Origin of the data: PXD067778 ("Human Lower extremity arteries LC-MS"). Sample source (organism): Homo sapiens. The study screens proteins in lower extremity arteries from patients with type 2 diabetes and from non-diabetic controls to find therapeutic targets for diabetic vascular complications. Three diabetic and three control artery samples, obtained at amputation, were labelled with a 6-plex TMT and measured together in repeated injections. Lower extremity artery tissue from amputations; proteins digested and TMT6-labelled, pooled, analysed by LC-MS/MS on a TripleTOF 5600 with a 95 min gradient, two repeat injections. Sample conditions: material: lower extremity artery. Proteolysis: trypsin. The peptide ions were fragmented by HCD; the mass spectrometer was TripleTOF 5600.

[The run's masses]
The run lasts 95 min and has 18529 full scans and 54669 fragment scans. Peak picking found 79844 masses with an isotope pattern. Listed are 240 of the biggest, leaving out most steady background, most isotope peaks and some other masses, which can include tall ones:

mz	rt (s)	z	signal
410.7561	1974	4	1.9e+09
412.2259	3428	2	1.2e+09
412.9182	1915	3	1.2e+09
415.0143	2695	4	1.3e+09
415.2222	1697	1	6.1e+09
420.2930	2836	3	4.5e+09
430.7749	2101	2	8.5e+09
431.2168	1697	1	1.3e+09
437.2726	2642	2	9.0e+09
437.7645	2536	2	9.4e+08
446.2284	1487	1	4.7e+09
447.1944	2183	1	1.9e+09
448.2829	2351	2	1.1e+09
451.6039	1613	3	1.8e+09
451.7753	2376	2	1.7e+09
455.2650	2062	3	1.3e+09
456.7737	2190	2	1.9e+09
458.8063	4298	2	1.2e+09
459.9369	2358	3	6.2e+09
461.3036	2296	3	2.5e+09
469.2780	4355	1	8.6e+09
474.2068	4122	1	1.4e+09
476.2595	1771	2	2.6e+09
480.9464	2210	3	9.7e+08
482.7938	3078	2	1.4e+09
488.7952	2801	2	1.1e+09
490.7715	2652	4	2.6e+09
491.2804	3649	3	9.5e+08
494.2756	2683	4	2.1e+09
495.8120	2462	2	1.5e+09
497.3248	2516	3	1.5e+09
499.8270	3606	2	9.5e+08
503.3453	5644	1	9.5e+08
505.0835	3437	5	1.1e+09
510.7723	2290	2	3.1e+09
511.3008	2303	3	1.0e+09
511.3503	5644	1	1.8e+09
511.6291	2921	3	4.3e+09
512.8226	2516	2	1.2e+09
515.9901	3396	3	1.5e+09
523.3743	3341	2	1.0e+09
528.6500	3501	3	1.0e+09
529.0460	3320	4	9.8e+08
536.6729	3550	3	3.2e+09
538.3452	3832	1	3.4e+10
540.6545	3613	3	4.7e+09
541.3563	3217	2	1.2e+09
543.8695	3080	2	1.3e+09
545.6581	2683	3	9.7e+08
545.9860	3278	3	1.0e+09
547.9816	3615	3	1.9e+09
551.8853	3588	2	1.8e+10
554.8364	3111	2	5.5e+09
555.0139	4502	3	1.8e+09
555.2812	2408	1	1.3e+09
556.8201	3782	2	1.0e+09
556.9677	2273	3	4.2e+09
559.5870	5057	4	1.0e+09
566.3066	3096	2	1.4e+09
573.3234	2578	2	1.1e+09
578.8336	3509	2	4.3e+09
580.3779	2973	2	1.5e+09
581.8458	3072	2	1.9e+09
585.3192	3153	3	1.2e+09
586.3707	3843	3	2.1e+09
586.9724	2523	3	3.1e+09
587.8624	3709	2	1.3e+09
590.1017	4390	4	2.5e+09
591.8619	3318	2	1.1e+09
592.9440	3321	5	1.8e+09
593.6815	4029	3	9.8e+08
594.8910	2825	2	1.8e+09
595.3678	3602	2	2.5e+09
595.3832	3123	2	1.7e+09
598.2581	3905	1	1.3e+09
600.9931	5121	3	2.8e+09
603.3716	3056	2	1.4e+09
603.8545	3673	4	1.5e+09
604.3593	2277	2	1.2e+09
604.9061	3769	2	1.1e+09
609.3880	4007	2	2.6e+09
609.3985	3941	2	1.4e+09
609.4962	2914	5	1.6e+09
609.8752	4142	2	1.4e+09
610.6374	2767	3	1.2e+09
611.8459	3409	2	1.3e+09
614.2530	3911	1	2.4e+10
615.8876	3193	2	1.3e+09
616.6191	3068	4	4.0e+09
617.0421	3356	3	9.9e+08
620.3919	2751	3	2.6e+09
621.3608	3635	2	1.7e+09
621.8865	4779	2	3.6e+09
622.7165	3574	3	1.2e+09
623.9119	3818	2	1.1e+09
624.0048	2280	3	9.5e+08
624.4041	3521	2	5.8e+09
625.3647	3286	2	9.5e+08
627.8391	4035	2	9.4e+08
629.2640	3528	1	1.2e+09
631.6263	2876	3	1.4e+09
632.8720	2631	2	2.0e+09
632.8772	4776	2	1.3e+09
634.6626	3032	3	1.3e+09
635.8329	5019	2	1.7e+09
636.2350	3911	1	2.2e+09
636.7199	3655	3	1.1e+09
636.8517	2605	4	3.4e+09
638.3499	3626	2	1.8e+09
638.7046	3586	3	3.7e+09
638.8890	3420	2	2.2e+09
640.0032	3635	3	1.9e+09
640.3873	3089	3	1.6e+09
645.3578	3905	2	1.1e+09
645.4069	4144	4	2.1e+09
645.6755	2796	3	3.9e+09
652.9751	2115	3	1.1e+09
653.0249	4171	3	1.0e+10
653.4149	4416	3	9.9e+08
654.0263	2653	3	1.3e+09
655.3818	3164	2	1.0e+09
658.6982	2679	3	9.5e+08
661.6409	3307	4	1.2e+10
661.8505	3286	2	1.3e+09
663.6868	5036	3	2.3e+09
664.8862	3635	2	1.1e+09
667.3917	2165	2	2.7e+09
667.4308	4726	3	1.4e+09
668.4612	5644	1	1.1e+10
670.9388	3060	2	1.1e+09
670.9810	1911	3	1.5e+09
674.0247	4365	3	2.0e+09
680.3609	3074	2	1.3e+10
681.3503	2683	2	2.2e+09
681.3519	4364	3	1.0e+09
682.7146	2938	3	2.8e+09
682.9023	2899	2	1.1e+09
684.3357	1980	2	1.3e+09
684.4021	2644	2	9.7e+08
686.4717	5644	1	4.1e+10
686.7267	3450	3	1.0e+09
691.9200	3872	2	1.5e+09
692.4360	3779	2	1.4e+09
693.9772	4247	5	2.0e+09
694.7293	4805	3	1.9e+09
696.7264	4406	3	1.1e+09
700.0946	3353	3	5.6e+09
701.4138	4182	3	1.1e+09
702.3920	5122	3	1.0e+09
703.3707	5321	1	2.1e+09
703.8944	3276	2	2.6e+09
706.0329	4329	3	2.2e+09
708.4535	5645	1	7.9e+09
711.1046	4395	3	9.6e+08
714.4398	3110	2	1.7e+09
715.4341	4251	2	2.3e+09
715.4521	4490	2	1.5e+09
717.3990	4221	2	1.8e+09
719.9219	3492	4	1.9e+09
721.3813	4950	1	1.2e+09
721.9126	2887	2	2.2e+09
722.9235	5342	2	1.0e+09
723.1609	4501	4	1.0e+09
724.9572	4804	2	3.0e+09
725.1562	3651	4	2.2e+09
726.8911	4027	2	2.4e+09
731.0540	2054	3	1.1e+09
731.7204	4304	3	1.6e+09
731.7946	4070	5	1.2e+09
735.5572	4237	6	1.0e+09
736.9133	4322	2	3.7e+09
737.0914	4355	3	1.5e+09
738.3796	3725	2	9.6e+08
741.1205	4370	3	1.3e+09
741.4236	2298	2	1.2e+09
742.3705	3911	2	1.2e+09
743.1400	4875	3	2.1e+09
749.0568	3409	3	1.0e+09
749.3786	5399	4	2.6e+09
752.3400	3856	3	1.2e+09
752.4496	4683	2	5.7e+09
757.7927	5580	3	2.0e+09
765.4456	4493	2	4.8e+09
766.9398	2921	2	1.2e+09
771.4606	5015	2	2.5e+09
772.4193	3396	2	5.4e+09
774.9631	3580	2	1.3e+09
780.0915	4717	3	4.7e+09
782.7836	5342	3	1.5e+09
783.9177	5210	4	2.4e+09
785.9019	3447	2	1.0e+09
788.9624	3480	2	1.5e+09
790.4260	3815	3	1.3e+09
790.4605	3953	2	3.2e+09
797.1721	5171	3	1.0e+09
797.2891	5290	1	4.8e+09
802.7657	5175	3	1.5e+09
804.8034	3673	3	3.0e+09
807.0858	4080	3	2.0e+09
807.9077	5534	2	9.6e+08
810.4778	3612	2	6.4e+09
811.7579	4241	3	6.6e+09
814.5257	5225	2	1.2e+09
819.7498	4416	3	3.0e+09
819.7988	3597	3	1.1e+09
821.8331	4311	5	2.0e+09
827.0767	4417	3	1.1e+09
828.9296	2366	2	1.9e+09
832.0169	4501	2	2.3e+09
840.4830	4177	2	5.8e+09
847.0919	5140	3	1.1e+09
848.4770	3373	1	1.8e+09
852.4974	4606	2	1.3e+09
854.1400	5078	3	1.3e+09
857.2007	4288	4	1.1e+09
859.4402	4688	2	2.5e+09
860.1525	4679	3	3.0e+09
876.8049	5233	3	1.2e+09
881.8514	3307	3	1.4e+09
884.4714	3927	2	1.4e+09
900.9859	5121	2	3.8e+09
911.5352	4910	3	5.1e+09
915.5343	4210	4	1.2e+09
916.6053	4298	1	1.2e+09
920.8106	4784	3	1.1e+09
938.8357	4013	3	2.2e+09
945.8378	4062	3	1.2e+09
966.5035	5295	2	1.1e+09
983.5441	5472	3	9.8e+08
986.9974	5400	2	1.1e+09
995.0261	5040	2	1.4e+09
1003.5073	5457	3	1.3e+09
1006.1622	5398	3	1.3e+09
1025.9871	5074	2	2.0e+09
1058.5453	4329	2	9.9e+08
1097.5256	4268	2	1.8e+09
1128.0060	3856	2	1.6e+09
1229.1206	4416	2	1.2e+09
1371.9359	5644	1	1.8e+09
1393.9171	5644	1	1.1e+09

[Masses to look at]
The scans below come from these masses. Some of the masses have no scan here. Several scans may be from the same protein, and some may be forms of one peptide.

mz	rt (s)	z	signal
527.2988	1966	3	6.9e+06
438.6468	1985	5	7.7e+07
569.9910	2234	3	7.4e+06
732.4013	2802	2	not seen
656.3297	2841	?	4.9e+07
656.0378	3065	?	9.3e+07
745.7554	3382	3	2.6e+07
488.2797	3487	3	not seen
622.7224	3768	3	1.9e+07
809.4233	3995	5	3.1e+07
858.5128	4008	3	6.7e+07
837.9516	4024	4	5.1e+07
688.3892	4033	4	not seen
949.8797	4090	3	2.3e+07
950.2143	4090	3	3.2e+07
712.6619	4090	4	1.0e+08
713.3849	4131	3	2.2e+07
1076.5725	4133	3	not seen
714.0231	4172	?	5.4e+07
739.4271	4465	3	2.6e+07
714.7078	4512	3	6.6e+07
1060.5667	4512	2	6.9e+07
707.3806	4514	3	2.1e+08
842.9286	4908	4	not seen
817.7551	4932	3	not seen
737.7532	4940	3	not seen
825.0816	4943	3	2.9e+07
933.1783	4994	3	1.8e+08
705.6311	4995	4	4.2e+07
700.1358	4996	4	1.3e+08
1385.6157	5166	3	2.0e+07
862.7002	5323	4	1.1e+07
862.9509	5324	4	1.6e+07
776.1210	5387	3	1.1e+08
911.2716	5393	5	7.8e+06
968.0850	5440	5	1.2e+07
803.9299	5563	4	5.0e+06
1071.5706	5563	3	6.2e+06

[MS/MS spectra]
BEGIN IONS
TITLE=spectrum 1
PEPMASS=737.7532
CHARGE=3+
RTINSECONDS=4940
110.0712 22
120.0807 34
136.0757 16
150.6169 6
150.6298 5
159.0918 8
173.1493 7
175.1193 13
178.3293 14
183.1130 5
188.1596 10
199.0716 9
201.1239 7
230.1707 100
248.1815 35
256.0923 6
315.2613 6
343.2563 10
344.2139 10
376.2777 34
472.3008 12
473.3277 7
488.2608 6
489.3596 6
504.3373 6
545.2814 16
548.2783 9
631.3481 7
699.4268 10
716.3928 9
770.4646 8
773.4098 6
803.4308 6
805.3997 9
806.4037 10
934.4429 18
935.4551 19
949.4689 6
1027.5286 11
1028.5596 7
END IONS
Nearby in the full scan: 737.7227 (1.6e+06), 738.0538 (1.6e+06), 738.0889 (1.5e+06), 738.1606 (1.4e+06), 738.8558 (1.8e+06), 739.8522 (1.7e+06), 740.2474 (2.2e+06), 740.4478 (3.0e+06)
Explained peaks: 376.2777 = y1, 489.3596 = y2, 343.2563 = b1, 472.3008 = b2, 699.4268 = b4, 770.4646 = b5, 1028.5596 = b7-H2O, 315.2613 = a1, 120.0807 = Imm-F, 136.0757 = Imm-Y, 230.1707 = intact tag
Suggested sequence: [TMT6plex]-LEVQAFERIEDYIK[TMT6plex]
Match probability: 0.90

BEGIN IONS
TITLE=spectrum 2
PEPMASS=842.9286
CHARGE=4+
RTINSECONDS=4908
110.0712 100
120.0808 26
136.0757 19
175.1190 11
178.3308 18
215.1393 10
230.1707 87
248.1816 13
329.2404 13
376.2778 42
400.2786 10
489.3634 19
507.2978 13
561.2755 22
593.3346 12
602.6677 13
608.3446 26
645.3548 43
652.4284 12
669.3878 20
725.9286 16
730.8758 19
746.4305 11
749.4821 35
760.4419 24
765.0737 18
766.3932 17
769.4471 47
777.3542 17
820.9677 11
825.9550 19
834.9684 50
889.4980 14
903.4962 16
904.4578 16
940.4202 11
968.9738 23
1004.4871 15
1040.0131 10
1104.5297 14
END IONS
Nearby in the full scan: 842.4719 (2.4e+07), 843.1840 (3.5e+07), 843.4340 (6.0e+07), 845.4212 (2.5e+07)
Explained peaks: 376.2778 = y1, 489.3634 = y2, 652.4284 = y3, 749.4821 = y4, 561.2755 = b3, 777.3542 = b5, 940.4202 = b6, 730.8758 = b8^2+, 766.3932 = b9^2+, 904.4578 = b11^2+, 968.9738 = b12^2+, 1004.4871 = b13^2+, 1040.0131 = b14^2+, 1104.5297 = b15^2+, 110.0712 = Imm-H, 120.0808 = Imm-F, 136.0757 = Imm-Y, 230.1707 = intact tag
Suggested sequence: [TMT6plex]-SEDSEYYK[TMT6plex]AFEEAAEHFQPYIK[TMT6plex]
Match probability: 0.99

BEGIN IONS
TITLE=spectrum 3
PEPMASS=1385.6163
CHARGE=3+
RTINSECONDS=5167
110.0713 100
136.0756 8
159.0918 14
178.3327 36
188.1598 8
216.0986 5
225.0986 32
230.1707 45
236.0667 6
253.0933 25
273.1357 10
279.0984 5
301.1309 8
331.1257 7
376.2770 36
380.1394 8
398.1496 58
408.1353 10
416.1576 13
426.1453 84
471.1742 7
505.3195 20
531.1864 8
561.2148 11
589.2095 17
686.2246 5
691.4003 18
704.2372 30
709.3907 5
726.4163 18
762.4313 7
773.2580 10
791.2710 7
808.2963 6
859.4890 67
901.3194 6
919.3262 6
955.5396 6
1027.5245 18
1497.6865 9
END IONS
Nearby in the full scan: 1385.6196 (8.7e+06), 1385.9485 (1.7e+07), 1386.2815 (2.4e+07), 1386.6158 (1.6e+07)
Explained peaks: 376.2770 = y1, 505.3195 = y2, 691.4003 = y3, 762.4313 = y4, 859.4890 = y5, 426.1453 = b3, 589.2095 = b4, 704.2372 = b5, 791.2710 = b6, 919.3262 = b7, 408.1353 = b3-H2O, 686.2246 = b5-H2O, 773.2580 = b6-H2O, 901.3194 = b7-H2O, 398.1496 = a3, 561.2148 = a4, 216.0986 = SQ internal, 225.0986 = DH-CO internal, 253.0933 = DH internal, 273.1357 = HY-CO internal, 279.0984 = YD internal, 301.1309 = HY internal, 331.1257 = DSQ internal, 416.1576 = DHY internal, 471.1742 = PEED internal, 531.1864 = DHYD internal, 110.0713 = Imm-H, 136.0756 = Imm-Y, 159.0918 = Imm-W, 230.1707 = intact tag
Suggested sequence: [Acetyl]-MDHYDSQQTNDYMQPEEDWDRDLLLDPAWEK[TMT6plex]
Match probability: 0.90

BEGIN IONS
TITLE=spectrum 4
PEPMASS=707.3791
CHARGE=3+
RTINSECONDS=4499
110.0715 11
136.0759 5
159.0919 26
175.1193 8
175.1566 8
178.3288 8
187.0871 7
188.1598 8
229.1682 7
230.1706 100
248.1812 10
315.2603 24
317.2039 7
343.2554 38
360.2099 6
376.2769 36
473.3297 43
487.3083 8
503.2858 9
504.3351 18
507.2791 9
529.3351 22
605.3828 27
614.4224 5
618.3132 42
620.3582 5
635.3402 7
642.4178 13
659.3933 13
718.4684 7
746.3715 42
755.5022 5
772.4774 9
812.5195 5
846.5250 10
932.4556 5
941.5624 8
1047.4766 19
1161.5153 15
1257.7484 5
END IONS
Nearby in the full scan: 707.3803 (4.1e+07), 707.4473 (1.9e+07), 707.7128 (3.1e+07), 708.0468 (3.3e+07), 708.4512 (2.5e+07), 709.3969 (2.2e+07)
Explained peaks: 376.2769 = y1, 504.3351 = y2, 605.3828 = y3, 718.4684 = y4, 846.5250 = y6, 343.2554 = b1, 503.2858 = b2, 618.3132 = b3, 746.3715 = b4, 932.4556 = b5, 1047.4766 = b6, 1161.5153 = b7, 487.3083 = y2-NH3, 772.4774 = y5-NH3, 315.2603 = a1, 159.0919 = Imm-W, 230.1706 = intact tag
Suggested sequence: [TMT6plex]-IC[Carbamidomethyl]DQWDNLGALTQK[TMT6plex]
Match probability: 0.99

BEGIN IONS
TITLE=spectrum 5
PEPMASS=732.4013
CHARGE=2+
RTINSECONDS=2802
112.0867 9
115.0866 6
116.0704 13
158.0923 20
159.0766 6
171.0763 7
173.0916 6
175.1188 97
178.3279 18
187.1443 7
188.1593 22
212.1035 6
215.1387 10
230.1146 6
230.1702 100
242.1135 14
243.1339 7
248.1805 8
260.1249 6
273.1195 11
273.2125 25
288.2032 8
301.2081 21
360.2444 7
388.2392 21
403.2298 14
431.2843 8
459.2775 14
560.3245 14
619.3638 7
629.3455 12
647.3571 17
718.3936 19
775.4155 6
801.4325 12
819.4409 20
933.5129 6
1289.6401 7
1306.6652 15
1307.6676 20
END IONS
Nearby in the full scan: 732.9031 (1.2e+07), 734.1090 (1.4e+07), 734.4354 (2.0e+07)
Explained peaks: 175.1188 = y1, 403.2298 = y3, 301.2081 = b1, 388.2392 = b2, 459.2775 = b3, 560.3245 = b4, 647.3571 = b5, 718.3936 = b6, 819.4409 = b7, 158.0923 = y1-NH3, 273.1195 = y2-NH3, 629.3455 = b5-H2O, 801.4325 = b7-H2O, 273.2125 = a1, 360.2444 = a2, 431.2843 = a3, 619.3638 = a5, 159.0766 = SA internal, 173.0916 = AT internal, 187.1443 = TL-CO internal, 215.1387 = TL internal, 242.1135 = SAT-H2O internal, 243.1339 = LE internal, 260.1249 = SAT internal, 112.0867 = Imm-R-NH3, 230.1702 = intact tag
Suggested sequence: [TMT6plex]-ASATSATLELDR
Match probability: 0.99

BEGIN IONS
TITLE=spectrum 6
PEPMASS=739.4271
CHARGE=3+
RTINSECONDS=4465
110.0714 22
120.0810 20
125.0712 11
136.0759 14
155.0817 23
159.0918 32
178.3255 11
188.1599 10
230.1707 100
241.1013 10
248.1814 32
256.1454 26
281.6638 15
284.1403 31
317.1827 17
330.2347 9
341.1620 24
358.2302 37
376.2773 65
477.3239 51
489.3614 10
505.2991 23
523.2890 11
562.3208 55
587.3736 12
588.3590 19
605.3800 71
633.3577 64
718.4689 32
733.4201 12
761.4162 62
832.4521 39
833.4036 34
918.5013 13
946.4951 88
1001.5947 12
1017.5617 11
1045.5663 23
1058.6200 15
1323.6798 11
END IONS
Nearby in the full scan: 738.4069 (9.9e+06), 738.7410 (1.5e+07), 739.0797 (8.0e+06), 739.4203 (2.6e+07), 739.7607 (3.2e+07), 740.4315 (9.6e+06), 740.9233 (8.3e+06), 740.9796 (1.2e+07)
Explained peaks: 376.2773 = y1, 477.3239 = y2, 605.3800 = y3, 718.4689 = y4, 1001.5947 = y6, 1058.6200 = y7, 358.2302 = b1, 505.2991 = b2, 562.3208 = b3, 633.3577 = b4, 761.4162 = b5, 832.4521 = b6, 946.4951 = b7, 1045.5663 = b8, 587.3736 = y3-H2O, 588.3590 = y3-NH3, 330.2347 = a1, 918.5013 = a7, 733.4201 = precursor-H2O^3+, 155.0817 = GP internal, 256.1454 = PW-CO internal, 284.1403 = PW internal, 341.1620 = GPW internal, 120.0810 = Imm-F, 159.0918 = Imm-W, 230.1707 = intact tag
Suggested sequence: [TMT6plex]-QFGAQANVIGPWIQTK[TMT6plex]
Match probability: 0.99

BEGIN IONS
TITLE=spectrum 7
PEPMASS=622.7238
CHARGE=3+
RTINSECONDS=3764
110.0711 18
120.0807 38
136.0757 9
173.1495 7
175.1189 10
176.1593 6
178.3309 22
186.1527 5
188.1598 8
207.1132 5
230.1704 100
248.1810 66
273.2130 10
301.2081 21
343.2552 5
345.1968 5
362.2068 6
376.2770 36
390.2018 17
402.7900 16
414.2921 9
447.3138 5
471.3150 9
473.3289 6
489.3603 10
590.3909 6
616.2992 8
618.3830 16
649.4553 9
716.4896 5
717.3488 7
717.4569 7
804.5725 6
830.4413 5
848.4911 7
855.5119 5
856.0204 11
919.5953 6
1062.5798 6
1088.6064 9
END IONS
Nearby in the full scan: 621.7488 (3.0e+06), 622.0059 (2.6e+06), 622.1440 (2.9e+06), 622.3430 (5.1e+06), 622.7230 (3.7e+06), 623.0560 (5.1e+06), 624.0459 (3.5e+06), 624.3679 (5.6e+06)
Explained peaks: 376.2770 = y1, 804.5725 = y3, 402.7900 = y3^2+, 919.5953 = y4, 301.2081 = b1, 414.2921 = b2, 471.3150 = b3, 618.3830 = b4, 717.4569 = b5, 848.4911 = b6, 1062.5798 = b8, 273.2130 = a1, 590.3909 = a4, 120.0807 = Imm-F, 230.1704 = intact tag
Suggested sequence: [TMT6plex]-AIGFVMVDAK[TMT6plex]K[TMT6plex]
Match probability: 0.99

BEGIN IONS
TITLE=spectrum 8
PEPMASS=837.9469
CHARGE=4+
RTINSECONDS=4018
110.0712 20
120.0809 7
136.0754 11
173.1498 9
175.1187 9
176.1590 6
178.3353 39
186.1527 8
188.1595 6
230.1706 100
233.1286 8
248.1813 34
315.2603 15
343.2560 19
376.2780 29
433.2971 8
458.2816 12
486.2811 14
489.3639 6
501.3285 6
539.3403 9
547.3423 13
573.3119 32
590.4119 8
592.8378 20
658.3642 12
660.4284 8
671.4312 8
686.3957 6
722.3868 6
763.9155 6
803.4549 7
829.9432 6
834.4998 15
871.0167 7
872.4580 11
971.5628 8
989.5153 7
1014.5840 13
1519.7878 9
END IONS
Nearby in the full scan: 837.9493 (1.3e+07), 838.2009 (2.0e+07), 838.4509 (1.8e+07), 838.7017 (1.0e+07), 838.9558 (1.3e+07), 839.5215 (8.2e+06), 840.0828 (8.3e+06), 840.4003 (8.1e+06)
Explained peaks: 376.2780 = y1, 433.2971 = y2, 547.3423 = y3, 660.4284 = y4, 1014.5840 = y7, 343.2560 = b1, 671.4312 = b4, 834.4998 = b5, 971.5628 = b6, 486.2811 = b6^2+, 592.8378 = b8^2+, 658.3642 = b9^2+, 722.3868 = b11^2+, 829.9432 = b13^2+, 763.9155 = b12-H2O^2+, 315.2603 = a1, 110.0712 = Imm-H, 136.0754 = Imm-Y, 230.1706 = intact tag
Suggested sequence: [TMT6plex]-IVQTYHVNMAGTNPYTTITPQEINGK[TMT6plex]
Match probability: 0.99

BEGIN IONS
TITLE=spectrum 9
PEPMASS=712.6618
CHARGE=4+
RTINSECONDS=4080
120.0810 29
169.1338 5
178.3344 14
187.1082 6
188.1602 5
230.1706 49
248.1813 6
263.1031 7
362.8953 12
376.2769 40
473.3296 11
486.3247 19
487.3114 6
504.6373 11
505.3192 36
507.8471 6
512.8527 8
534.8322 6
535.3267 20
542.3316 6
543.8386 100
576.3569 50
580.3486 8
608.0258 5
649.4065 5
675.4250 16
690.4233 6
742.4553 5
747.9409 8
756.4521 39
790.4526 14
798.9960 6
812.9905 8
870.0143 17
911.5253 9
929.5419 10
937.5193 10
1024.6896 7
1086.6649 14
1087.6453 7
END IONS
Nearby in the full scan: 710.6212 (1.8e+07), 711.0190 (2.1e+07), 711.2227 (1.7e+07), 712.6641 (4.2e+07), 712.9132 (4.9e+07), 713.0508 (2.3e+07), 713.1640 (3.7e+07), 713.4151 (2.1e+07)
Explained peaks: 376.2769 = y1, 505.3192 = y2, 576.3569 = y3, 675.4250 = y4, 790.4526 = y5, 937.5193 = y6, 486.3247 = b4^2+, 1086.6649 = b5, 543.8386 = b5^2+, 362.8953 = b5^3+, 756.4521 = b9^2+, 504.6373 = b9^3+, 812.9905 = b10^2+, 542.3316 = b10^3+, 870.0143 = b11^2+, 580.3486 = b11^3+, 487.3114 = y2-H2O, 534.8322 = b5-H2O^2+, 535.3267 = b5-NH3^2+, 690.4233 = b8-H2O^2+, 747.9409 = b9-NH3^2+, 263.1031 = FD internal, 120.0810 = Imm-F, 230.1706 = intact tag
Suggested sequence: [TMT6plex]-LRK[TMT6plex]DDPLTNLNTAFDVAEK[TMT6plex]
Match probability: 0.99

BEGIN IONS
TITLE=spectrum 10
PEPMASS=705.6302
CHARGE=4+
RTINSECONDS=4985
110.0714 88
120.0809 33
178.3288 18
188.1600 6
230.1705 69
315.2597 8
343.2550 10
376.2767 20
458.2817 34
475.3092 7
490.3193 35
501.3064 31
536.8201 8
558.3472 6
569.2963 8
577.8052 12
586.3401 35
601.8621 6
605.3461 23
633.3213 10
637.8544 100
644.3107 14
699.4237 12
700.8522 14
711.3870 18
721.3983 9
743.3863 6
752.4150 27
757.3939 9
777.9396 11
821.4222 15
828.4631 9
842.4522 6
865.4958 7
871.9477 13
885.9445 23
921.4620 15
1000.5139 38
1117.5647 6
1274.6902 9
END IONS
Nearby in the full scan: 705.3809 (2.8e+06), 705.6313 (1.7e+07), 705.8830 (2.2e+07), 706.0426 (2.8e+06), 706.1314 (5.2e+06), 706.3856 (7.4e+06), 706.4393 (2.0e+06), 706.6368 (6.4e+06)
Explained peaks: no ion series assigned
Suggested sequence: none found

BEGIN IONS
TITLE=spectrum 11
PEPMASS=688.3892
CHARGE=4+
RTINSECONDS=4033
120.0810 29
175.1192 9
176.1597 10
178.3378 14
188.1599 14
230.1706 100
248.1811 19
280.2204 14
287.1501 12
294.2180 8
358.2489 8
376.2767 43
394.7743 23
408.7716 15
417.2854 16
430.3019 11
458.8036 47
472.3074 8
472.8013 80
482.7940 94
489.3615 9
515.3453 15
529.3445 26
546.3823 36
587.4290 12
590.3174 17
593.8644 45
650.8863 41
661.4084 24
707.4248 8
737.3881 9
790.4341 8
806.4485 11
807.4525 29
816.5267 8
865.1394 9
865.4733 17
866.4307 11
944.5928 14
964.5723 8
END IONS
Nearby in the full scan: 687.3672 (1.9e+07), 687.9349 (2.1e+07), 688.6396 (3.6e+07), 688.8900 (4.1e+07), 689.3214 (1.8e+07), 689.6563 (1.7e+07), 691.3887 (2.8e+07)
Explained peaks: 376.2767 = y1, 489.3615 = y2, 546.3823 = y3, 661.4084 = y4, 964.5723 = y6, 482.7940 = y6^2+, 587.4290 = b1, 294.2180 = b1^2+, 358.2489 = b3^2+, 408.7716 = b4^2+, 944.5928 = b5, 472.8013 = b5^2+, 529.3445 = b6^2+, 593.8644 = b7^2+, 650.8863 = b8^2+, 707.4248 = b9^2+, 120.0810 = Imm-F, 230.1706 = intact tag
Suggested sequence: [TMT6plex]-K[TMT6plex]AGTQIENIEEDFRDGLK[TMT6plex]
Match probability: 0.99

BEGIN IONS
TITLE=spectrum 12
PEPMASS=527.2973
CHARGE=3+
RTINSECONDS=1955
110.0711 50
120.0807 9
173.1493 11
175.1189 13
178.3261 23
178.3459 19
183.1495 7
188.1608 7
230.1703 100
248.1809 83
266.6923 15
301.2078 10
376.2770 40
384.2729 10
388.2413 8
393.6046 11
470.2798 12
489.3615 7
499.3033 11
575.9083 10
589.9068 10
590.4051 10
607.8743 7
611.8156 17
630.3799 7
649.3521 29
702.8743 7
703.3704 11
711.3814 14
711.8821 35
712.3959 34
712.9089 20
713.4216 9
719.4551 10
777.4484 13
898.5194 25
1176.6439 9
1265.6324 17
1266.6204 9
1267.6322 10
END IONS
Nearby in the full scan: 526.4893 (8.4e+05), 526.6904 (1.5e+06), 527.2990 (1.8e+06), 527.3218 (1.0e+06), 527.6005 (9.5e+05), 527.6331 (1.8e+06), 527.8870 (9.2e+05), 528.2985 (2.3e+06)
Explained peaks: 376.2770 = y1, 266.6923 = y2^2+, 301.2078 = b1, 388.2413 = b2, 649.3521 = b4, 630.3799 = y3-NH3, 777.4484 = y4-NH3, 110.0711 = Imm-H, 120.0807 = Imm-F, 230.1703 = intact tag
Suggested sequence: [TMT6plex]-ASFNHFDRK[TMT6plex]
Match probability: 0.99

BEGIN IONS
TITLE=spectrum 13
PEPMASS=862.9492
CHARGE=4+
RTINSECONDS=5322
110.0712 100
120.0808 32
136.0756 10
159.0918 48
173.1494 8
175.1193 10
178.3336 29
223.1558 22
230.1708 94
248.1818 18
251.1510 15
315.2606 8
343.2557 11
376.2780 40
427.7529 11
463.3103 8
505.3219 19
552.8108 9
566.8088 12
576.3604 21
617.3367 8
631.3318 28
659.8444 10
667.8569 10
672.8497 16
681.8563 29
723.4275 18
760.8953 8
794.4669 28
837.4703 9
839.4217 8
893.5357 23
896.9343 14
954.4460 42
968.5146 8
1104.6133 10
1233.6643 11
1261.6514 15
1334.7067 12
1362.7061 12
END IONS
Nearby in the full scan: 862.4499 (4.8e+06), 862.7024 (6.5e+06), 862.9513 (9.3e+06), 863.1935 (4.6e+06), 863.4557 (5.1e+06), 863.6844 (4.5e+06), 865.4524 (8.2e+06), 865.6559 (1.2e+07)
Explained peaks: 376.2780 = y1, 505.3219 = y2, 576.3604 = y3, 723.4275 = y4, 794.4669 = y5, 893.5357 = y6, 343.2557 = b1, 427.7529 = b5^2+, 566.8088 = b7^2+, 1261.6514 = b8, 631.3318 = b8^2+, 1362.7061 = b9, 681.8563 = b9^2+, 839.4217 = b11^2+, 896.9343 = b12^2+, 954.4460 = b13^2+, 837.4703 = b5-NH3, 968.5146 = b6-NH3, 672.8497 = b9-H2O^2+, 315.2606 = a1, 1233.6643 = a8, 1334.7067 = a9, 223.1558 = IH-CO internal, 251.1510 = IH internal, 110.0712 = Imm-H, 120.0808 = Imm-F, 159.0918 = Imm-W, 230.1708 = intact tag
Suggested sequence: [TMT6plex]-LRPEEMFETWEDDLNGIHIVAFAEK[TMT6plex] with an M+1 precursor
Match probability: 0.85
Other candidates: [TMT6plex]-LRPEEMFETWEDDLN[Deamidated]GIHIVAFAEK[TMT6plex], probability 0.10
A deamidated peptide is hard to tell from a heavier isotope of the unmodified one.

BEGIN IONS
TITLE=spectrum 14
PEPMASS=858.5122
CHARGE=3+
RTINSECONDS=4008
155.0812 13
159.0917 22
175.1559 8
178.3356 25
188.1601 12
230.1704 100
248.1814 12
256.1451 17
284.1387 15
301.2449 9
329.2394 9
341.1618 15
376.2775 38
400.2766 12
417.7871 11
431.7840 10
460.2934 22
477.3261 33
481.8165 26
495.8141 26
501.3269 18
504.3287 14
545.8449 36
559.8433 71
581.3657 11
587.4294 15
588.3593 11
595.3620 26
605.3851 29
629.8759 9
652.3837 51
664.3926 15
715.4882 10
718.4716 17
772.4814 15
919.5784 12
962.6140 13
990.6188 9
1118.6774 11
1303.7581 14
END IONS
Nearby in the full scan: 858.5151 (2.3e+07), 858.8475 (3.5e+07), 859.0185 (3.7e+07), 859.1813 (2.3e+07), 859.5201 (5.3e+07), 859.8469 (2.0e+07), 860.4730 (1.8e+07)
Relative to scan 6, the neutral mass is about 357.26 Da heavier. Shared peaks include that scan's y1, y2, y3 and y4. Moved by the same mass: that scan's b1 to 715.4882 (b2 here), b3 to 919.5784 (b4 here), b4 to 990.6188 (b5 here), b5 to 1118.6774 (b6 here), b7 to 1303.7581 (b8 here).
Explained peaks: 376.2775 = y1, 477.3261 = y2, 605.3851 = y3, 718.4716 = y4, 587.4294 = b1, 715.4882 = b2, 431.7840 = b3^2+, 919.5784 = b4, 460.2934 = b4^2+, 990.6188 = b5, 495.8141 = b5^2+, 1118.6774 = b6, 559.8433 = b6^2+, 595.3620 = b7^2+, 1303.7581 = b8, 652.3837 = b8^2+, 588.3593 = y3-NH3, 155.0812 = GP internal, 256.1451 = PW-CO internal, 284.1387 = PW internal, 341.1618 = GPW internal, 159.0917 = Imm-W, 230.1704 = intact tag
Suggested sequence: [TMT6plex]-K[TMT6plex]QFGAQANVIGPWIQTK[TMT6plex]
Match probability: 0.99

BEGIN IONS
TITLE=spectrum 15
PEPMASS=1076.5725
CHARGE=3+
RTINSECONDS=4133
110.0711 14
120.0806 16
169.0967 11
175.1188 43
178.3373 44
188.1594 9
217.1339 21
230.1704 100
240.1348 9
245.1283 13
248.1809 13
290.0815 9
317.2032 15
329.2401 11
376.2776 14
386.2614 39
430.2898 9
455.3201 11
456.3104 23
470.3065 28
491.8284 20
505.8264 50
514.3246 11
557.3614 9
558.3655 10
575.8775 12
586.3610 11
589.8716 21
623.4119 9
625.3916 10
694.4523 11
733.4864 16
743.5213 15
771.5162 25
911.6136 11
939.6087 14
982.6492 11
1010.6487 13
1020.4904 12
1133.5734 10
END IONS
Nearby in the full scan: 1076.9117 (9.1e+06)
Explained peaks: 175.1188 = y1, 1020.4904 = y9, 1133.5734 = y10, 317.2032 = b1, 771.5162 = b3, 386.2614 = b3^2+, 939.6087 = b5, 470.3065 = b5^2+, 1010.6487 = b6, 505.8264 = b6^2+, 589.8716 = b8^2+, 625.3916 = b9^2+, 743.5213 = a3, 911.6136 = a5, 982.6492 = a6, 169.0967 = PA internal, 217.1339 = PF-CO internal, 240.1348 = PAA internal, 245.1283 = PF internal, 290.0815 = C[Carbamidomethyl]E internal, 455.3201 = PK[TMT6plex] internal, 623.4119 = PK[TMT6plex]PA internal, 694.4523 = PK[TMT6plex]PAA internal, 120.0806 = Imm-F, 230.1704 = intact tag
Suggested sequence: [TMT6plex]-SPK[TMT6plex]PAAPAAPPFSSSSGVLGTGLC[Carbamidomethyl]ELDR
Match probability: 0.90

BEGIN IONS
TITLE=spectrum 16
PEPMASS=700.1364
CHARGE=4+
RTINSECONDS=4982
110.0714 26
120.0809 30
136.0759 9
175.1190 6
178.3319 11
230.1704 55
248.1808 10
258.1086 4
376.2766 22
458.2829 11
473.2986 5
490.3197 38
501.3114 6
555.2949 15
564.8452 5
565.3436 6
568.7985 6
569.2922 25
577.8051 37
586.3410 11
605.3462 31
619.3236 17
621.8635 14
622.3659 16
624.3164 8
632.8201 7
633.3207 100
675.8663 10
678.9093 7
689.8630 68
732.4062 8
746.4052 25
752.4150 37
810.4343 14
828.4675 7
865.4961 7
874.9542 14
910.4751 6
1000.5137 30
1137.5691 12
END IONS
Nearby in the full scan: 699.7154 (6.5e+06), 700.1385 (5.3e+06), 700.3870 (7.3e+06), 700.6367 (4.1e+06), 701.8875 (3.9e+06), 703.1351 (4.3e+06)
Explained peaks: 376.2766 = y1, 490.3197 = y2, 605.3462 = y3, 752.4150 = y4, 865.4961 = y5, 458.2829 = b2, 586.3410 = b3, 828.4675 = b5, 1000.5137 = b7, 1137.5691 = b8, 569.2922 = b8^2+, 633.3207 = b9^2+, 689.8630 = b10^2+, 746.4052 = b11^2+, 810.4343 = b12^2+, 874.9542 = b13^2+, 910.4751 = b14^2+, 624.3164 = b9-H2O^2+, 258.1086 = QE internal, 110.0714 = Imm-H, 120.0809 = Imm-F, 230.1704 = intact tag
Suggested sequence: [TMT6plex]-IDQLEGDHQLIQEALIFDNK[TMT6plex]
Match probability: 0.99

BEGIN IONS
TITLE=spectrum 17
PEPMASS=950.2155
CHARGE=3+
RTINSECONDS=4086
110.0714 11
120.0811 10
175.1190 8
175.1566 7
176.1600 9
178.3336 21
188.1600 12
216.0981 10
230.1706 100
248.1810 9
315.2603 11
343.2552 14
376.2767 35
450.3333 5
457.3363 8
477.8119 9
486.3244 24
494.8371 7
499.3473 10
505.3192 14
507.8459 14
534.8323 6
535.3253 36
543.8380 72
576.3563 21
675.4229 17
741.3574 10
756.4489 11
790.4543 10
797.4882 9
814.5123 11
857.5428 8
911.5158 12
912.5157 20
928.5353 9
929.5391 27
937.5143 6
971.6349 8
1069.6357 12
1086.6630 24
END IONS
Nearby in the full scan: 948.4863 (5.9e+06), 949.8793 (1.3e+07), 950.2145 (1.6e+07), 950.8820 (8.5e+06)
Explained peaks: 376.2767 = y1, 505.3192 = y2, 576.3563 = y3, 675.4229 = y4, 790.4543 = y5, 937.5143 = y6, 343.2552 = b1, 499.3473 = b2, 971.6349 = b4, 486.3244 = b4^2+, 1086.6630 = b5, 543.8380 = b5^2+, 756.4489 = b9^2+, 477.8119 = b4-NH3^2+, 1069.6357 = b5-NH3, 534.8323 = b5-H2O^2+, 535.3253 = b5-NH3^2+, 315.2603 = a1, 216.0981 = TN internal, 120.0811 = Imm-F, 230.1706 = intact tag
Suggested sequence: [TMT6plex]-LRK[TMT6plex]DDPLTNLNTAFDVAEK[TMT6plex] with an M+1 precursor
Match probability: 0.98

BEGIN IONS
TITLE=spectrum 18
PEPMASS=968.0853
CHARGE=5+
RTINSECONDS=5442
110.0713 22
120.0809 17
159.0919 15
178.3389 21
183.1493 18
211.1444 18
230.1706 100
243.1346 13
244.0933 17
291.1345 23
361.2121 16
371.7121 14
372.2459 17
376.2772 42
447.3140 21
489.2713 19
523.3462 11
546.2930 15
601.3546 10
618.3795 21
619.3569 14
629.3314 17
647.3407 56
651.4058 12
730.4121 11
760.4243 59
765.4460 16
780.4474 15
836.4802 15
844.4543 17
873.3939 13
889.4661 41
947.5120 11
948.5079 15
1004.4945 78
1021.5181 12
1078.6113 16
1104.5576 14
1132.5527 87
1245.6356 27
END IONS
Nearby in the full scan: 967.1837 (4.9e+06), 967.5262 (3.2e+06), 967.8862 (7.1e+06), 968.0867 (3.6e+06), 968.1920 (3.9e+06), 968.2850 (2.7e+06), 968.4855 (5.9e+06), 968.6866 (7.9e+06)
Explained peaks: 376.2772 = y1, 523.3462 = y2, 651.4058 = y3, 780.4474 = y4, 372.2459 = b2, 730.4121 = b5, 844.4543 = b6, 110.0713 = Imm-H, 120.0809 = Imm-F, 159.0919 = Imm-W, 230.1706 = intact tag
Suggested sequence: [TMT6plex]-AAPFNNWM[Oxidation]EGAMEDLQDTFIVHTIEEIQGLTTAHEQFK[TMT6plex]
Match probability: 0.40
Other candidates: [TMT6plex]-AAPFNNWMEGAM[Oxidation]EDLQDTFIVHTIEEIQGLTTAHEQFK[TMT6plex], probability 0.20
Too few site-determining ions to place the modification firmly.
Apparently also in the isolation window: [TMT6plex]-IQGTLEDQIISANPLLEAFGNAK[TMT6plex] (3+), giving 447.3140 = y2, 618.3795 = y4, 765.4460 = y5, 836.4802 = y6, 1078.6113 = y8

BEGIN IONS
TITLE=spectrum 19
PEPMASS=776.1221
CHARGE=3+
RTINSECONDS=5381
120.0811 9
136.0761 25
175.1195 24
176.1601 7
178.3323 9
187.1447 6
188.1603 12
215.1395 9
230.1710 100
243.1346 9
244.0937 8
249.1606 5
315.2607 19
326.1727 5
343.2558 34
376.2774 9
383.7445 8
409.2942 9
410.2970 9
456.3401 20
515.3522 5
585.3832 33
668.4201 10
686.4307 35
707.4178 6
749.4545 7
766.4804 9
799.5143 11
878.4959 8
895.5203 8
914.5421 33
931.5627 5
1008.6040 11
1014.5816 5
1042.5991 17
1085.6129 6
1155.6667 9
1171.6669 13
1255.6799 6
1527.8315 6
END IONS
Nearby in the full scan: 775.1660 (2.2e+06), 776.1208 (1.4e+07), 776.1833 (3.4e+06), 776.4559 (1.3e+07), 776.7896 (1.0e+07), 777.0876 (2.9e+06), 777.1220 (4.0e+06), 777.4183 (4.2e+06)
Explained peaks: 175.1195 = y1, 766.4804 = y4, 383.7445 = y4^2+, 895.5203 = y5, 1008.6040 = y6, 1171.6669 = y7, 1527.8315 = y10, 343.2558 = b1, 456.3401 = b2, 585.3832 = b3, 686.4307 = b4, 799.5143 = b5, 914.5421 = b6, 1042.5991 = b7, 515.3522 = y2-NH3, 749.4545 = y4-NH3, 878.4959 = y5-NH3, 668.4201 = b4-H2O, 315.2607 = a1, 187.1447 = TI-CO internal, 215.1395 = TI internal, 243.1346 = LE internal, 244.0937 = DQ internal, 136.0761 = Imm-Y, 230.1710 = intact tag
Suggested sequence: [TMT6plex]-LLETIDQLYLEYAK[TMT6plex]R
Match probability: 0.99

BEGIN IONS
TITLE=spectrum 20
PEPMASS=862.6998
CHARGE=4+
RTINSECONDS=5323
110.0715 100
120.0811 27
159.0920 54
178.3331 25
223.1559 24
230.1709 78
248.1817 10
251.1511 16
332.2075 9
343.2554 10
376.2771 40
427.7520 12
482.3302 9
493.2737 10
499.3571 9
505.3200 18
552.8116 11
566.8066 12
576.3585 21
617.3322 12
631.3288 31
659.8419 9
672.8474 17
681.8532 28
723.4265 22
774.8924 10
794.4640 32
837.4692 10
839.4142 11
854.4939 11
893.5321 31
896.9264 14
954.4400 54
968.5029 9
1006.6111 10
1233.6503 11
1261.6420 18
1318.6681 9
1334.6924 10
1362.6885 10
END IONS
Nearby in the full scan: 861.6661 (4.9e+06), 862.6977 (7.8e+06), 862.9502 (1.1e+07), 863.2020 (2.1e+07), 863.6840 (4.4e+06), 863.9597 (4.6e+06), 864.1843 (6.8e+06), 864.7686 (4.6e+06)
Explained peaks: 376.2771 = y1, 505.3200 = y2, 576.3585 = y3, 723.4265 = y4, 794.4640 = y5, 893.5321 = y6, 1006.6111 = y7, 343.2554 = b1, 499.3571 = b2, 854.4939 = b5, 427.7520 = b5^2+, 493.2737 = b6^2+, 566.8066 = b7^2+, 1261.6420 = b8, 631.3288 = b8^2+, 1362.6885 = b9, 681.8532 = b9^2+, 774.8924 = b10^2+, 839.4142 = b11^2+, 896.9264 = b12^2+, 954.4400 = b13^2+, 482.3302 = b2-NH3, 837.4692 = b5-NH3, 968.5029 = b6-NH3, 672.8474 = b9-H2O^2+, 1318.6681 = b20-H2O^2+, 1233.6503 = a8, 223.1559 = IH-CO internal, 251.1511 = IH internal, 110.0715 = Imm-H, 120.0811 = Imm-F, 159.0920 = Imm-W, 230.1709 = intact tag
Suggested sequence: [TMT6plex]-LRPEEMFETWEDDLNGIHIVAFAEK[TMT6plex]
Match probability: 0.99

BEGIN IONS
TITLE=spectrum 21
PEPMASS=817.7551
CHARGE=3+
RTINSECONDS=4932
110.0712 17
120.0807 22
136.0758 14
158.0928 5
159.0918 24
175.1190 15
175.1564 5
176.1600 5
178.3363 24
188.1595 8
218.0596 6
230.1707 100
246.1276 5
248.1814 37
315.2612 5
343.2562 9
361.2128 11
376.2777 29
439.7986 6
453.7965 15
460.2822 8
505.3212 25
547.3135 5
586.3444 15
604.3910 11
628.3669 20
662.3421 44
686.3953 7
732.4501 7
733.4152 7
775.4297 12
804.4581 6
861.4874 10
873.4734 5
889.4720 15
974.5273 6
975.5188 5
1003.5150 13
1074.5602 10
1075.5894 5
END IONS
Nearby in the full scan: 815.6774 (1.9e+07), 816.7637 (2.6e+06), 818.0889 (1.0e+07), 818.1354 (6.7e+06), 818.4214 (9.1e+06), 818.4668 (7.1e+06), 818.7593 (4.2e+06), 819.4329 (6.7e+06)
Explained peaks: 376.2777 = y1, 505.3212 = y2, 604.3910 = y3, 732.4501 = y4, 861.4874 = y5, 361.2128 = b1, 460.2822 = b2, 547.3135 = b3, 662.3421 = b4, 775.4297 = b5, 889.4720 = b6, 1003.5150 = b7, 1074.5602 = b8, 975.5188 = a7, 159.0918 = Imm-W, 230.1707 = intact tag
Suggested sequence: [TMT6plex]-MVSDINNAWGC[Carbamidomethyl]LEQVEK[TMT6plex]
Match probability: 0.99

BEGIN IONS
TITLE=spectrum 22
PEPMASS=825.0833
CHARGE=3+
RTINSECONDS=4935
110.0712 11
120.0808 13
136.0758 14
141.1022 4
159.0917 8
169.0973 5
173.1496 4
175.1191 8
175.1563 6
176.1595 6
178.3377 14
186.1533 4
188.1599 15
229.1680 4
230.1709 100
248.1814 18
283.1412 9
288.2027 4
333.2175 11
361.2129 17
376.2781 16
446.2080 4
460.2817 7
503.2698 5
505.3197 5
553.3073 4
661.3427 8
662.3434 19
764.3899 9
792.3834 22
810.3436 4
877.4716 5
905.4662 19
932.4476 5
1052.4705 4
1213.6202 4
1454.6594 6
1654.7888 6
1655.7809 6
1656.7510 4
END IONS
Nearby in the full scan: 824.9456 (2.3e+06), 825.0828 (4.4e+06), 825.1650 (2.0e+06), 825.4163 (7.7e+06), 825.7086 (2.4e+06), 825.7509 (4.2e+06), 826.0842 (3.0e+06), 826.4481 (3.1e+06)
Explained peaks: 376.2781 = y1, 505.3197 = y2, 1213.6202 = y8, 361.2129 = b1, 460.2817 = b2, 662.3434 = b4, 333.2175 = a1, 159.0917 = Imm-W, 230.1709 = intact tag
Suggested sequence: [TMT6plex]-MVSDINNAWGC[Carbamidomethyl]LEQVEK[TMT6plex] with a sodium ion in place of a proton (+21.982 Da); the site is not settled
Match probability: 0.40

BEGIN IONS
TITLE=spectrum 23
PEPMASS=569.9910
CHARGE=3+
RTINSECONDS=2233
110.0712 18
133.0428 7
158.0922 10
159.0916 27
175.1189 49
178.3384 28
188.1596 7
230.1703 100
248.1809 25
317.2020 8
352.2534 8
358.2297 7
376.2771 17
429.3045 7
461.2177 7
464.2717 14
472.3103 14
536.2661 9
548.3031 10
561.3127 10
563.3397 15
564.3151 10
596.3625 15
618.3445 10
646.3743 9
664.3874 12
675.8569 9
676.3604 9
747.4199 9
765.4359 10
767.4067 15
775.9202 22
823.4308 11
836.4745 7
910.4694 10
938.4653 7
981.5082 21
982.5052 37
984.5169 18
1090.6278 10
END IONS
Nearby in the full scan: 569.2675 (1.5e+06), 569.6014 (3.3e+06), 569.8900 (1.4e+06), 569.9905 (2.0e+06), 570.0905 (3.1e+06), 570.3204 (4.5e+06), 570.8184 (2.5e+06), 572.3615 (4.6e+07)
Explained peaks: 376.2771 = y1, 596.3625 = y3, 564.3151 = precursor-NH3^3+, 110.0712 = Imm-H, 230.1703 = intact tag
Suggested sequence: [TMT6plex]-HRPELIDYGK[TMT6plex], carrying a sodium ion in place of a proton (+21.982 Da) at an undetermined site
Match probability: 0.20
Other candidates: [TMT6plex]-ARERSDTFINLR with an M+1 precursor, probability 0.05
The fragments do not clearly separate these candidates.

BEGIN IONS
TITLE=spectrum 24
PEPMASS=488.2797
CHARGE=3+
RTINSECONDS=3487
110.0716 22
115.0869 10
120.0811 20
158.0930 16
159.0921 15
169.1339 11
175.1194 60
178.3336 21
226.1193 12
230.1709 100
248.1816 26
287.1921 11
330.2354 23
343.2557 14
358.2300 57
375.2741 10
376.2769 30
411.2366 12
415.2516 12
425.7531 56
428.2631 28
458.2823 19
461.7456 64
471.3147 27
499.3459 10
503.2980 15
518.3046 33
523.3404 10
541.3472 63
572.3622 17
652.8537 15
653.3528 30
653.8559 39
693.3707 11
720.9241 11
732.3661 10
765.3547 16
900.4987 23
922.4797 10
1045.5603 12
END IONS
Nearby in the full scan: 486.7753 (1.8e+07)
Explained peaks: 175.1194 = y1, 922.4797 = y8, 461.7456 = y8^2+, 428.2631 = b2, 541.3472 = b3, 158.0930 = y1-NH3, 523.3404 = b3-H2O, 110.0716 = Imm-H, 230.1709 = intact tag
Suggested sequence: [TMT6plex]-TPLHMTALHGR
Match probability: 0.25
Other candidates: [TMT6plex]-IQSLASSRTDR, probability 0.15
The fragments do not clearly separate these candidates.

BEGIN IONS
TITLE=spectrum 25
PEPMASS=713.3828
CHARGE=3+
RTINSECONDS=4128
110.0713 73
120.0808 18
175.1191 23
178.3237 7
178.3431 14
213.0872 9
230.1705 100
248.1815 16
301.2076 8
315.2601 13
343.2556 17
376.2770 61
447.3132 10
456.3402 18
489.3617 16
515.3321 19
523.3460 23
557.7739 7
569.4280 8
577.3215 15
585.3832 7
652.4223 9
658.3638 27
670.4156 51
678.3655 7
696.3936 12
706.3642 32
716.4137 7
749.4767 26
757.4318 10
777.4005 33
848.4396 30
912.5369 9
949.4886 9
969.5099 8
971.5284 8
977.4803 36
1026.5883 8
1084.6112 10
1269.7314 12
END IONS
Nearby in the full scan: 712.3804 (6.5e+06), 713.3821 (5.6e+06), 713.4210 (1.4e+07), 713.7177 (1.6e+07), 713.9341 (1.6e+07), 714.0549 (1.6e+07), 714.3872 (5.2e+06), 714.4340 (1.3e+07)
Against scan 2, this peptide measures about 1230.56 Da lighter. Recurring here: that scan's y1, y2, y3 and y4.
Explained peaks: 376.2770 = y1, 489.3617 = y2, 652.4223 = y3, 749.4767 = y4, 301.2076 = b1, 577.3215 = b3, 706.3642 = b4, 777.4005 = b5, 848.4396 = b6, 977.4803 = b7, 557.7739 = b8^2+, 678.3655 = a4, 949.4886 = a7, 110.0713 = Imm-H, 120.0808 = Imm-F, 230.1705 = intact tag
Suggested sequence: [TMT6plex]-AFEEAAEHFQPYIK[TMT6plex]
Match probability: 0.99

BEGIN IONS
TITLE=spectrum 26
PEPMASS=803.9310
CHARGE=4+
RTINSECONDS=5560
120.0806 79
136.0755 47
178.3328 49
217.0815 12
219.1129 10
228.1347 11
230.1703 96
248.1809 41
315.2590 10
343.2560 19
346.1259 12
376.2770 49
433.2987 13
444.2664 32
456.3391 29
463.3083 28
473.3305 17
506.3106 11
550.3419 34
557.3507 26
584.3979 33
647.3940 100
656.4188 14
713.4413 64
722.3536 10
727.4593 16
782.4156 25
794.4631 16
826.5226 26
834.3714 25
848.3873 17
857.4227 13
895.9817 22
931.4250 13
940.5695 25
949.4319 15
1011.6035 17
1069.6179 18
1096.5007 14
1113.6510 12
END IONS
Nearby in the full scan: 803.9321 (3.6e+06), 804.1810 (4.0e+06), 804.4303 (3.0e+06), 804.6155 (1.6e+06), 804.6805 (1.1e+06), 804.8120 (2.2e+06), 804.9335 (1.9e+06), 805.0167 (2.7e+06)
Explained peaks: 376.2770 = y1, 463.3083 = y2, 550.3419 = y3, 647.3940 = y4, 794.4631 = y5, 343.2560 = b1, 456.3391 = b2, 584.3979 = b3, 713.4413 = b4, 826.5226 = b5, 940.5695 = b6, 1011.6035 = b7, 315.2590 = a1, 217.0815 = TD internal, 228.1347 = LN internal, 346.1259 = TDE internal, 120.0806 = Imm-F, 230.1703 = intact tag
Suggested sequence: [TMT6plex]-LLQELNATQFNITDEIMSQFPSSK[TMT6plex]
Match probability: 0.99

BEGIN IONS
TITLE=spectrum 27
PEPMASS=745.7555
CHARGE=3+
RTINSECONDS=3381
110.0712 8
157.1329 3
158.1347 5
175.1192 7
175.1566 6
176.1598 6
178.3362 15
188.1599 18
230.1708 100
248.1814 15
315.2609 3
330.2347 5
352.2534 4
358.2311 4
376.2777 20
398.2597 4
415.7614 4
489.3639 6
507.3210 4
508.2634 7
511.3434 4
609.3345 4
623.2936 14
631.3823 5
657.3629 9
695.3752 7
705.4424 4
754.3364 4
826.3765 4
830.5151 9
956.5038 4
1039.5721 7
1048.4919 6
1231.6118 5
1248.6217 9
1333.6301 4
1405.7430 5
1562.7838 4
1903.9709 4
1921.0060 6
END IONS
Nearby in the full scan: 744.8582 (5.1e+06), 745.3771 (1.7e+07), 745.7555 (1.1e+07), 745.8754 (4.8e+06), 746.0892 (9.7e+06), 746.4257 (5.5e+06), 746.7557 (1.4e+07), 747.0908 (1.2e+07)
Explained peaks: 376.2777 = y1, 489.3639 = y2, 705.4424 = y4, 1405.7430 = y10, 358.2311 = b1, 830.5151 = b3, 415.7614 = b3^2+, 330.2347 = a1, 230.1708 = intact tag
Suggested sequence: [TMT6plex]-QK[TMT6plex]DYETATLSEIK[TMT6plex], carrying a sodium ion in place of a proton (+21.982 Da) at an undetermined site
Match probability: 0.40

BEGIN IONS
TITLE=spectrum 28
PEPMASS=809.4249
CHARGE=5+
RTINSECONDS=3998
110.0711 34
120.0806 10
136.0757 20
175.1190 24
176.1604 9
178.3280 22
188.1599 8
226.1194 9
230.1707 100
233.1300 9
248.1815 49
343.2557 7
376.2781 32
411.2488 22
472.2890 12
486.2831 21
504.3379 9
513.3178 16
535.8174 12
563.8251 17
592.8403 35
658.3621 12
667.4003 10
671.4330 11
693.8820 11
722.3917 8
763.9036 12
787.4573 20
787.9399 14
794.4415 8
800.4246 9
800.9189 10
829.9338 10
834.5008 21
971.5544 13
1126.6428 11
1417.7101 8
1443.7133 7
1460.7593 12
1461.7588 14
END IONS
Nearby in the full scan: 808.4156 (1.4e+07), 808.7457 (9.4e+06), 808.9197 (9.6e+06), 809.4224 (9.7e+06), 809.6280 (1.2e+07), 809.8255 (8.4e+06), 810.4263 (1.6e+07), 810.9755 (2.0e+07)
Relative to scan 8, this peptide measures about 694.33 Da heavier. Recurring here: scan 8's b4, b5, b6, b6^2+, b8^2+, b9^2+, b11^2+ and b13^2+.
Explained peaks: 175.1190 = y1, 411.2488 = y3, 1126.6428 = y7, 563.8251 = y7^2+, 343.2557 = b1, 671.4330 = b4, 834.5008 = b5, 971.5544 = b6, 486.2831 = b6^2+, 535.8174 = b7^2+, 592.8403 = b8^2+, 658.3621 = b9^2+, 693.8820 = b10^2+, 722.3917 = b11^2+, 829.9338 = b13^2+, 763.9036 = b12-H2O^2+, 226.1194 = PQ internal, 110.0711 = Imm-H, 136.0757 = Imm-Y, 230.1707 = intact tag
Suggested sequence: [TMT6plex]-IVQTYHVNMAGTNPYTTITPQEIN[Deamidated]GK[TMT6plex]WDHVR
Match probability: 0.90

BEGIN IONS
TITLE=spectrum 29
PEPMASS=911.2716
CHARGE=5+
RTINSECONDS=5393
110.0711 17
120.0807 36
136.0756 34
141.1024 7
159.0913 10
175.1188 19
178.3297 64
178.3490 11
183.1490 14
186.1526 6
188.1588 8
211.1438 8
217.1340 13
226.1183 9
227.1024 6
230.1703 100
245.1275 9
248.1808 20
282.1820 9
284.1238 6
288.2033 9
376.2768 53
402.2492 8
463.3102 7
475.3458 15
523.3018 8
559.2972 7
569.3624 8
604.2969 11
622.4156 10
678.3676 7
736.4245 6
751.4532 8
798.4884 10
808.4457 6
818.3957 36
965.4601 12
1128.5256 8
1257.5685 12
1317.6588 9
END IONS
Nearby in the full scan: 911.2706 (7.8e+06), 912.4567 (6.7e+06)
Explained peaks: 376.2768 = y1, 475.3458 = y2, 622.4156 = y3, 751.4532 = y4, 604.2969 = b3, 818.3957 = b5, 965.4601 = b6, 1128.5256 = b7, 1257.5685 = b8, 282.1820 = PIA internal, 569.3624 = PNK[TMT6plex] internal, 120.0807 = Imm-F, 136.0756 = Imm-Y, 230.1703 = intact tag
Suggested sequence: [TMT6plex]-MNEVDFYEPFMDEPIAIPNK[TMT6plex]PYTEEELVEFVK[TMT6plex] with an M+2 precursor
Match probability: 0.85

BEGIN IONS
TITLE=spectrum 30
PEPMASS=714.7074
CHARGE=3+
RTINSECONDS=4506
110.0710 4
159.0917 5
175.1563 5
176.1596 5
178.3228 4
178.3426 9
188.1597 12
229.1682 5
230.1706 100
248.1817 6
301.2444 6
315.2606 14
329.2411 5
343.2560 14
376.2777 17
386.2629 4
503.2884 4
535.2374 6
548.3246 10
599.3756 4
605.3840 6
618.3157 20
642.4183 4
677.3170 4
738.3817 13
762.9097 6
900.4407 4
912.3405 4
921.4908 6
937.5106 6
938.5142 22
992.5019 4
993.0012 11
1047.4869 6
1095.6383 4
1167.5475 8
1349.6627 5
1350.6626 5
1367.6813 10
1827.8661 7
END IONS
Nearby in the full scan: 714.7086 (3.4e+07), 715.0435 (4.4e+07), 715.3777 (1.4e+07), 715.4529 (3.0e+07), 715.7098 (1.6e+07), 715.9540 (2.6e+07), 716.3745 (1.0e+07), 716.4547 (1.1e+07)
Explained peaks: no ion series assigned
Suggested sequence: no peptide assigned

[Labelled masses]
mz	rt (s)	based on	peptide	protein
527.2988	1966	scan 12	[TMT6plex]-ASFNHFDRK[TMT6plex]	a variant or close relative of ACTN1
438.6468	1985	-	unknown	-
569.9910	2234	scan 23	[TMT6plex]-HRPELIDYGK[TMT6plex] and a sodium ion in place of a proton (+21.982 Da), position not fixed by the fragments (only a guess)	ACTN1, if the peptide is right
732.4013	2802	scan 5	[TMT6plex]-ASATSATLELDR	TGFB1I1
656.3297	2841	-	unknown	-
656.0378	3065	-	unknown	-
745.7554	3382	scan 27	[TMT6plex]-QK[TMT6plex]DYETATLSEIK[TMT6plex] + a sodium ion in place of a proton (+21.982 Da) (site open) (only a guess)	ACTN1, if the peptide is right
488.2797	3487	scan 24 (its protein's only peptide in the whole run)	[TMT6plex]-TPLHMTALHGR (only a guess)	ANKRD28, if the peptide is right (rests on one peptide)
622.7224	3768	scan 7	[TMT6plex]-AIGFVMVDAK[TMT6plex]K[TMT6plex]	CASQ2
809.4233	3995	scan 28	[TMT6plex]-IVQTYHVNMAGTNPYTTITPQEIN[Deamidated]GK[TMT6plex]WDHVR	ACTN1
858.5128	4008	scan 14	[TMT6plex]-K[TMT6plex]QFGAQANVIGPWIQTK[TMT6plex]	ACTN1
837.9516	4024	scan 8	[TMT6plex]-IVQTYHVNMAGTNPYTTITPQEINGK[TMT6plex]	ACTN1
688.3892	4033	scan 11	[TMT6plex]-K[TMT6plex]AGTQIENIEEDFRDGLK[TMT6plex]	ACTN1
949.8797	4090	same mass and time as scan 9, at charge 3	[TMT6plex]-LRK[TMT6plex]DDPLTNLNTAFDVAEK[TMT6plex]	ACTN1
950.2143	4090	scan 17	[TMT6plex]-LRK[TMT6plex]DDPLTNLNTAFDVAEK[TMT6plex] with an M+1 precursor	ACTN1
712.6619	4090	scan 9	[TMT6plex]-LRK[TMT6plex]DDPLTNLNTAFDVAEK[TMT6plex]	ACTN1
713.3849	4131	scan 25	[TMT6plex]-AFEEAAEHFQPYIK[TMT6plex]	CASQ2
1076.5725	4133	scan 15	[TMT6plex]-SPK[TMT6plex]PAAPAAPPFSSSSGVLGTGLC[Carbamidomethyl]ELDR	TGFB1I1
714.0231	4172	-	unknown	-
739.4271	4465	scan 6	[TMT6plex]-QFGAQANVIGPWIQTK[TMT6plex]	ACTN1
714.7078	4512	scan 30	unknown	-
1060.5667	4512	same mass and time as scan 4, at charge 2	[TMT6plex]-IC[Carbamidomethyl]DQWDNLGALTQK[TMT6plex]	ACTN1
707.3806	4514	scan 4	[TMT6plex]-IC[Carbamidomethyl]DQWDNLGALTQK[TMT6plex]	ACTN1
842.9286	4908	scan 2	[TMT6plex]-SEDSEYYK[TMT6plex]AFEEAAEHFQPYIK[TMT6plex]	CASQ2
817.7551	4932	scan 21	[TMT6plex]-MVSDINNAWGC[Carbamidomethyl]LEQVEK[TMT6plex]	ACTN1
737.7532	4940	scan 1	[TMT6plex]-LEVQAFERIEDYIK[TMT6plex]	CASQ2
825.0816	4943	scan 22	[TMT6plex]-MVSDINNAWGC[Carbamidomethyl]LEQVEK[TMT6plex] with a sodium ion in place of a proton (+21.982 Da); the site is not settled (only a guess)	ACTN1, if the peptide is right
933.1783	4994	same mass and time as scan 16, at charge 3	[TMT6plex]-IDQLEGDHQLIQEALIFDNK[TMT6plex]	ACTN1
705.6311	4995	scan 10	unknown	-
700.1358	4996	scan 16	[TMT6plex]-IDQLEGDHQLIQEALIFDNK[TMT6plex]	ACTN1
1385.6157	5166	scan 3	[Acetyl]-MDHYDSQQTNDYMQPEEDWDRDLLLDPAWEK[TMT6plex]	ACTN1
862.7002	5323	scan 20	[TMT6plex]-LRPEEMFETWEDDLNGIHIVAFAEK[TMT6plex]	CASQ2
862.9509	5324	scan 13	[TMT6plex]-LRPEEMFETWEDDLNGIHIVAFAEK[TMT6plex] with an M+1 precursor	CASQ2
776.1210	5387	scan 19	[TMT6plex]-LLETIDQLYLEYAK[TMT6plex]R	ACTN1
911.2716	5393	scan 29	[TMT6plex]-MNEVDFYEPFMDEPIAIPNK[TMT6plex]PYTEEELVEFVK[TMT6plex] with an M+2 precursor	CASQ2
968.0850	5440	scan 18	[TMT6plex]-AAPFNNWM[Oxidation]EGAMEDLQDTFIVHTIEEIQGLTTAHEQFK[TMT6plex] (only a guess)	ACTN1, if the peptide is right
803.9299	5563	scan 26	[TMT6plex]-LLQELNATQFNITDEIMSQFPSSK[TMT6plex]	TGFB1I1
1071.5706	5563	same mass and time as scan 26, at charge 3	[TMT6plex]-LLQELNATQFNITDEIMSQFPSSK[TMT6plex]	TGFB1I1

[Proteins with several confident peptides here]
- Scans 1, 2, 7, 13, 20, 25 and 29: 6 peptides of Calsequestrin-2 (CASQ2, O14958). These scans cover residues 88-98, 153-166, 173-194, 211-242 and 252-276 of its 399 residues.
- Scans 3, 4, 6, 8, 9, 11, 12, 14, 16, 17, 19, 21 and 28: 12 peptides of Alpha-actinin-1 (ACTN1, P12814) or of its close relatives. Scans 18, 22, 23 and 27 may belong here too.
- Scans 5, 15 and 26: 3 peptides of Transforming growth factor beta-1-induced transcript 1 protein (TGFB1I1, O43294). These scans cover residues 68-119 and 149-160 of its 461 residues.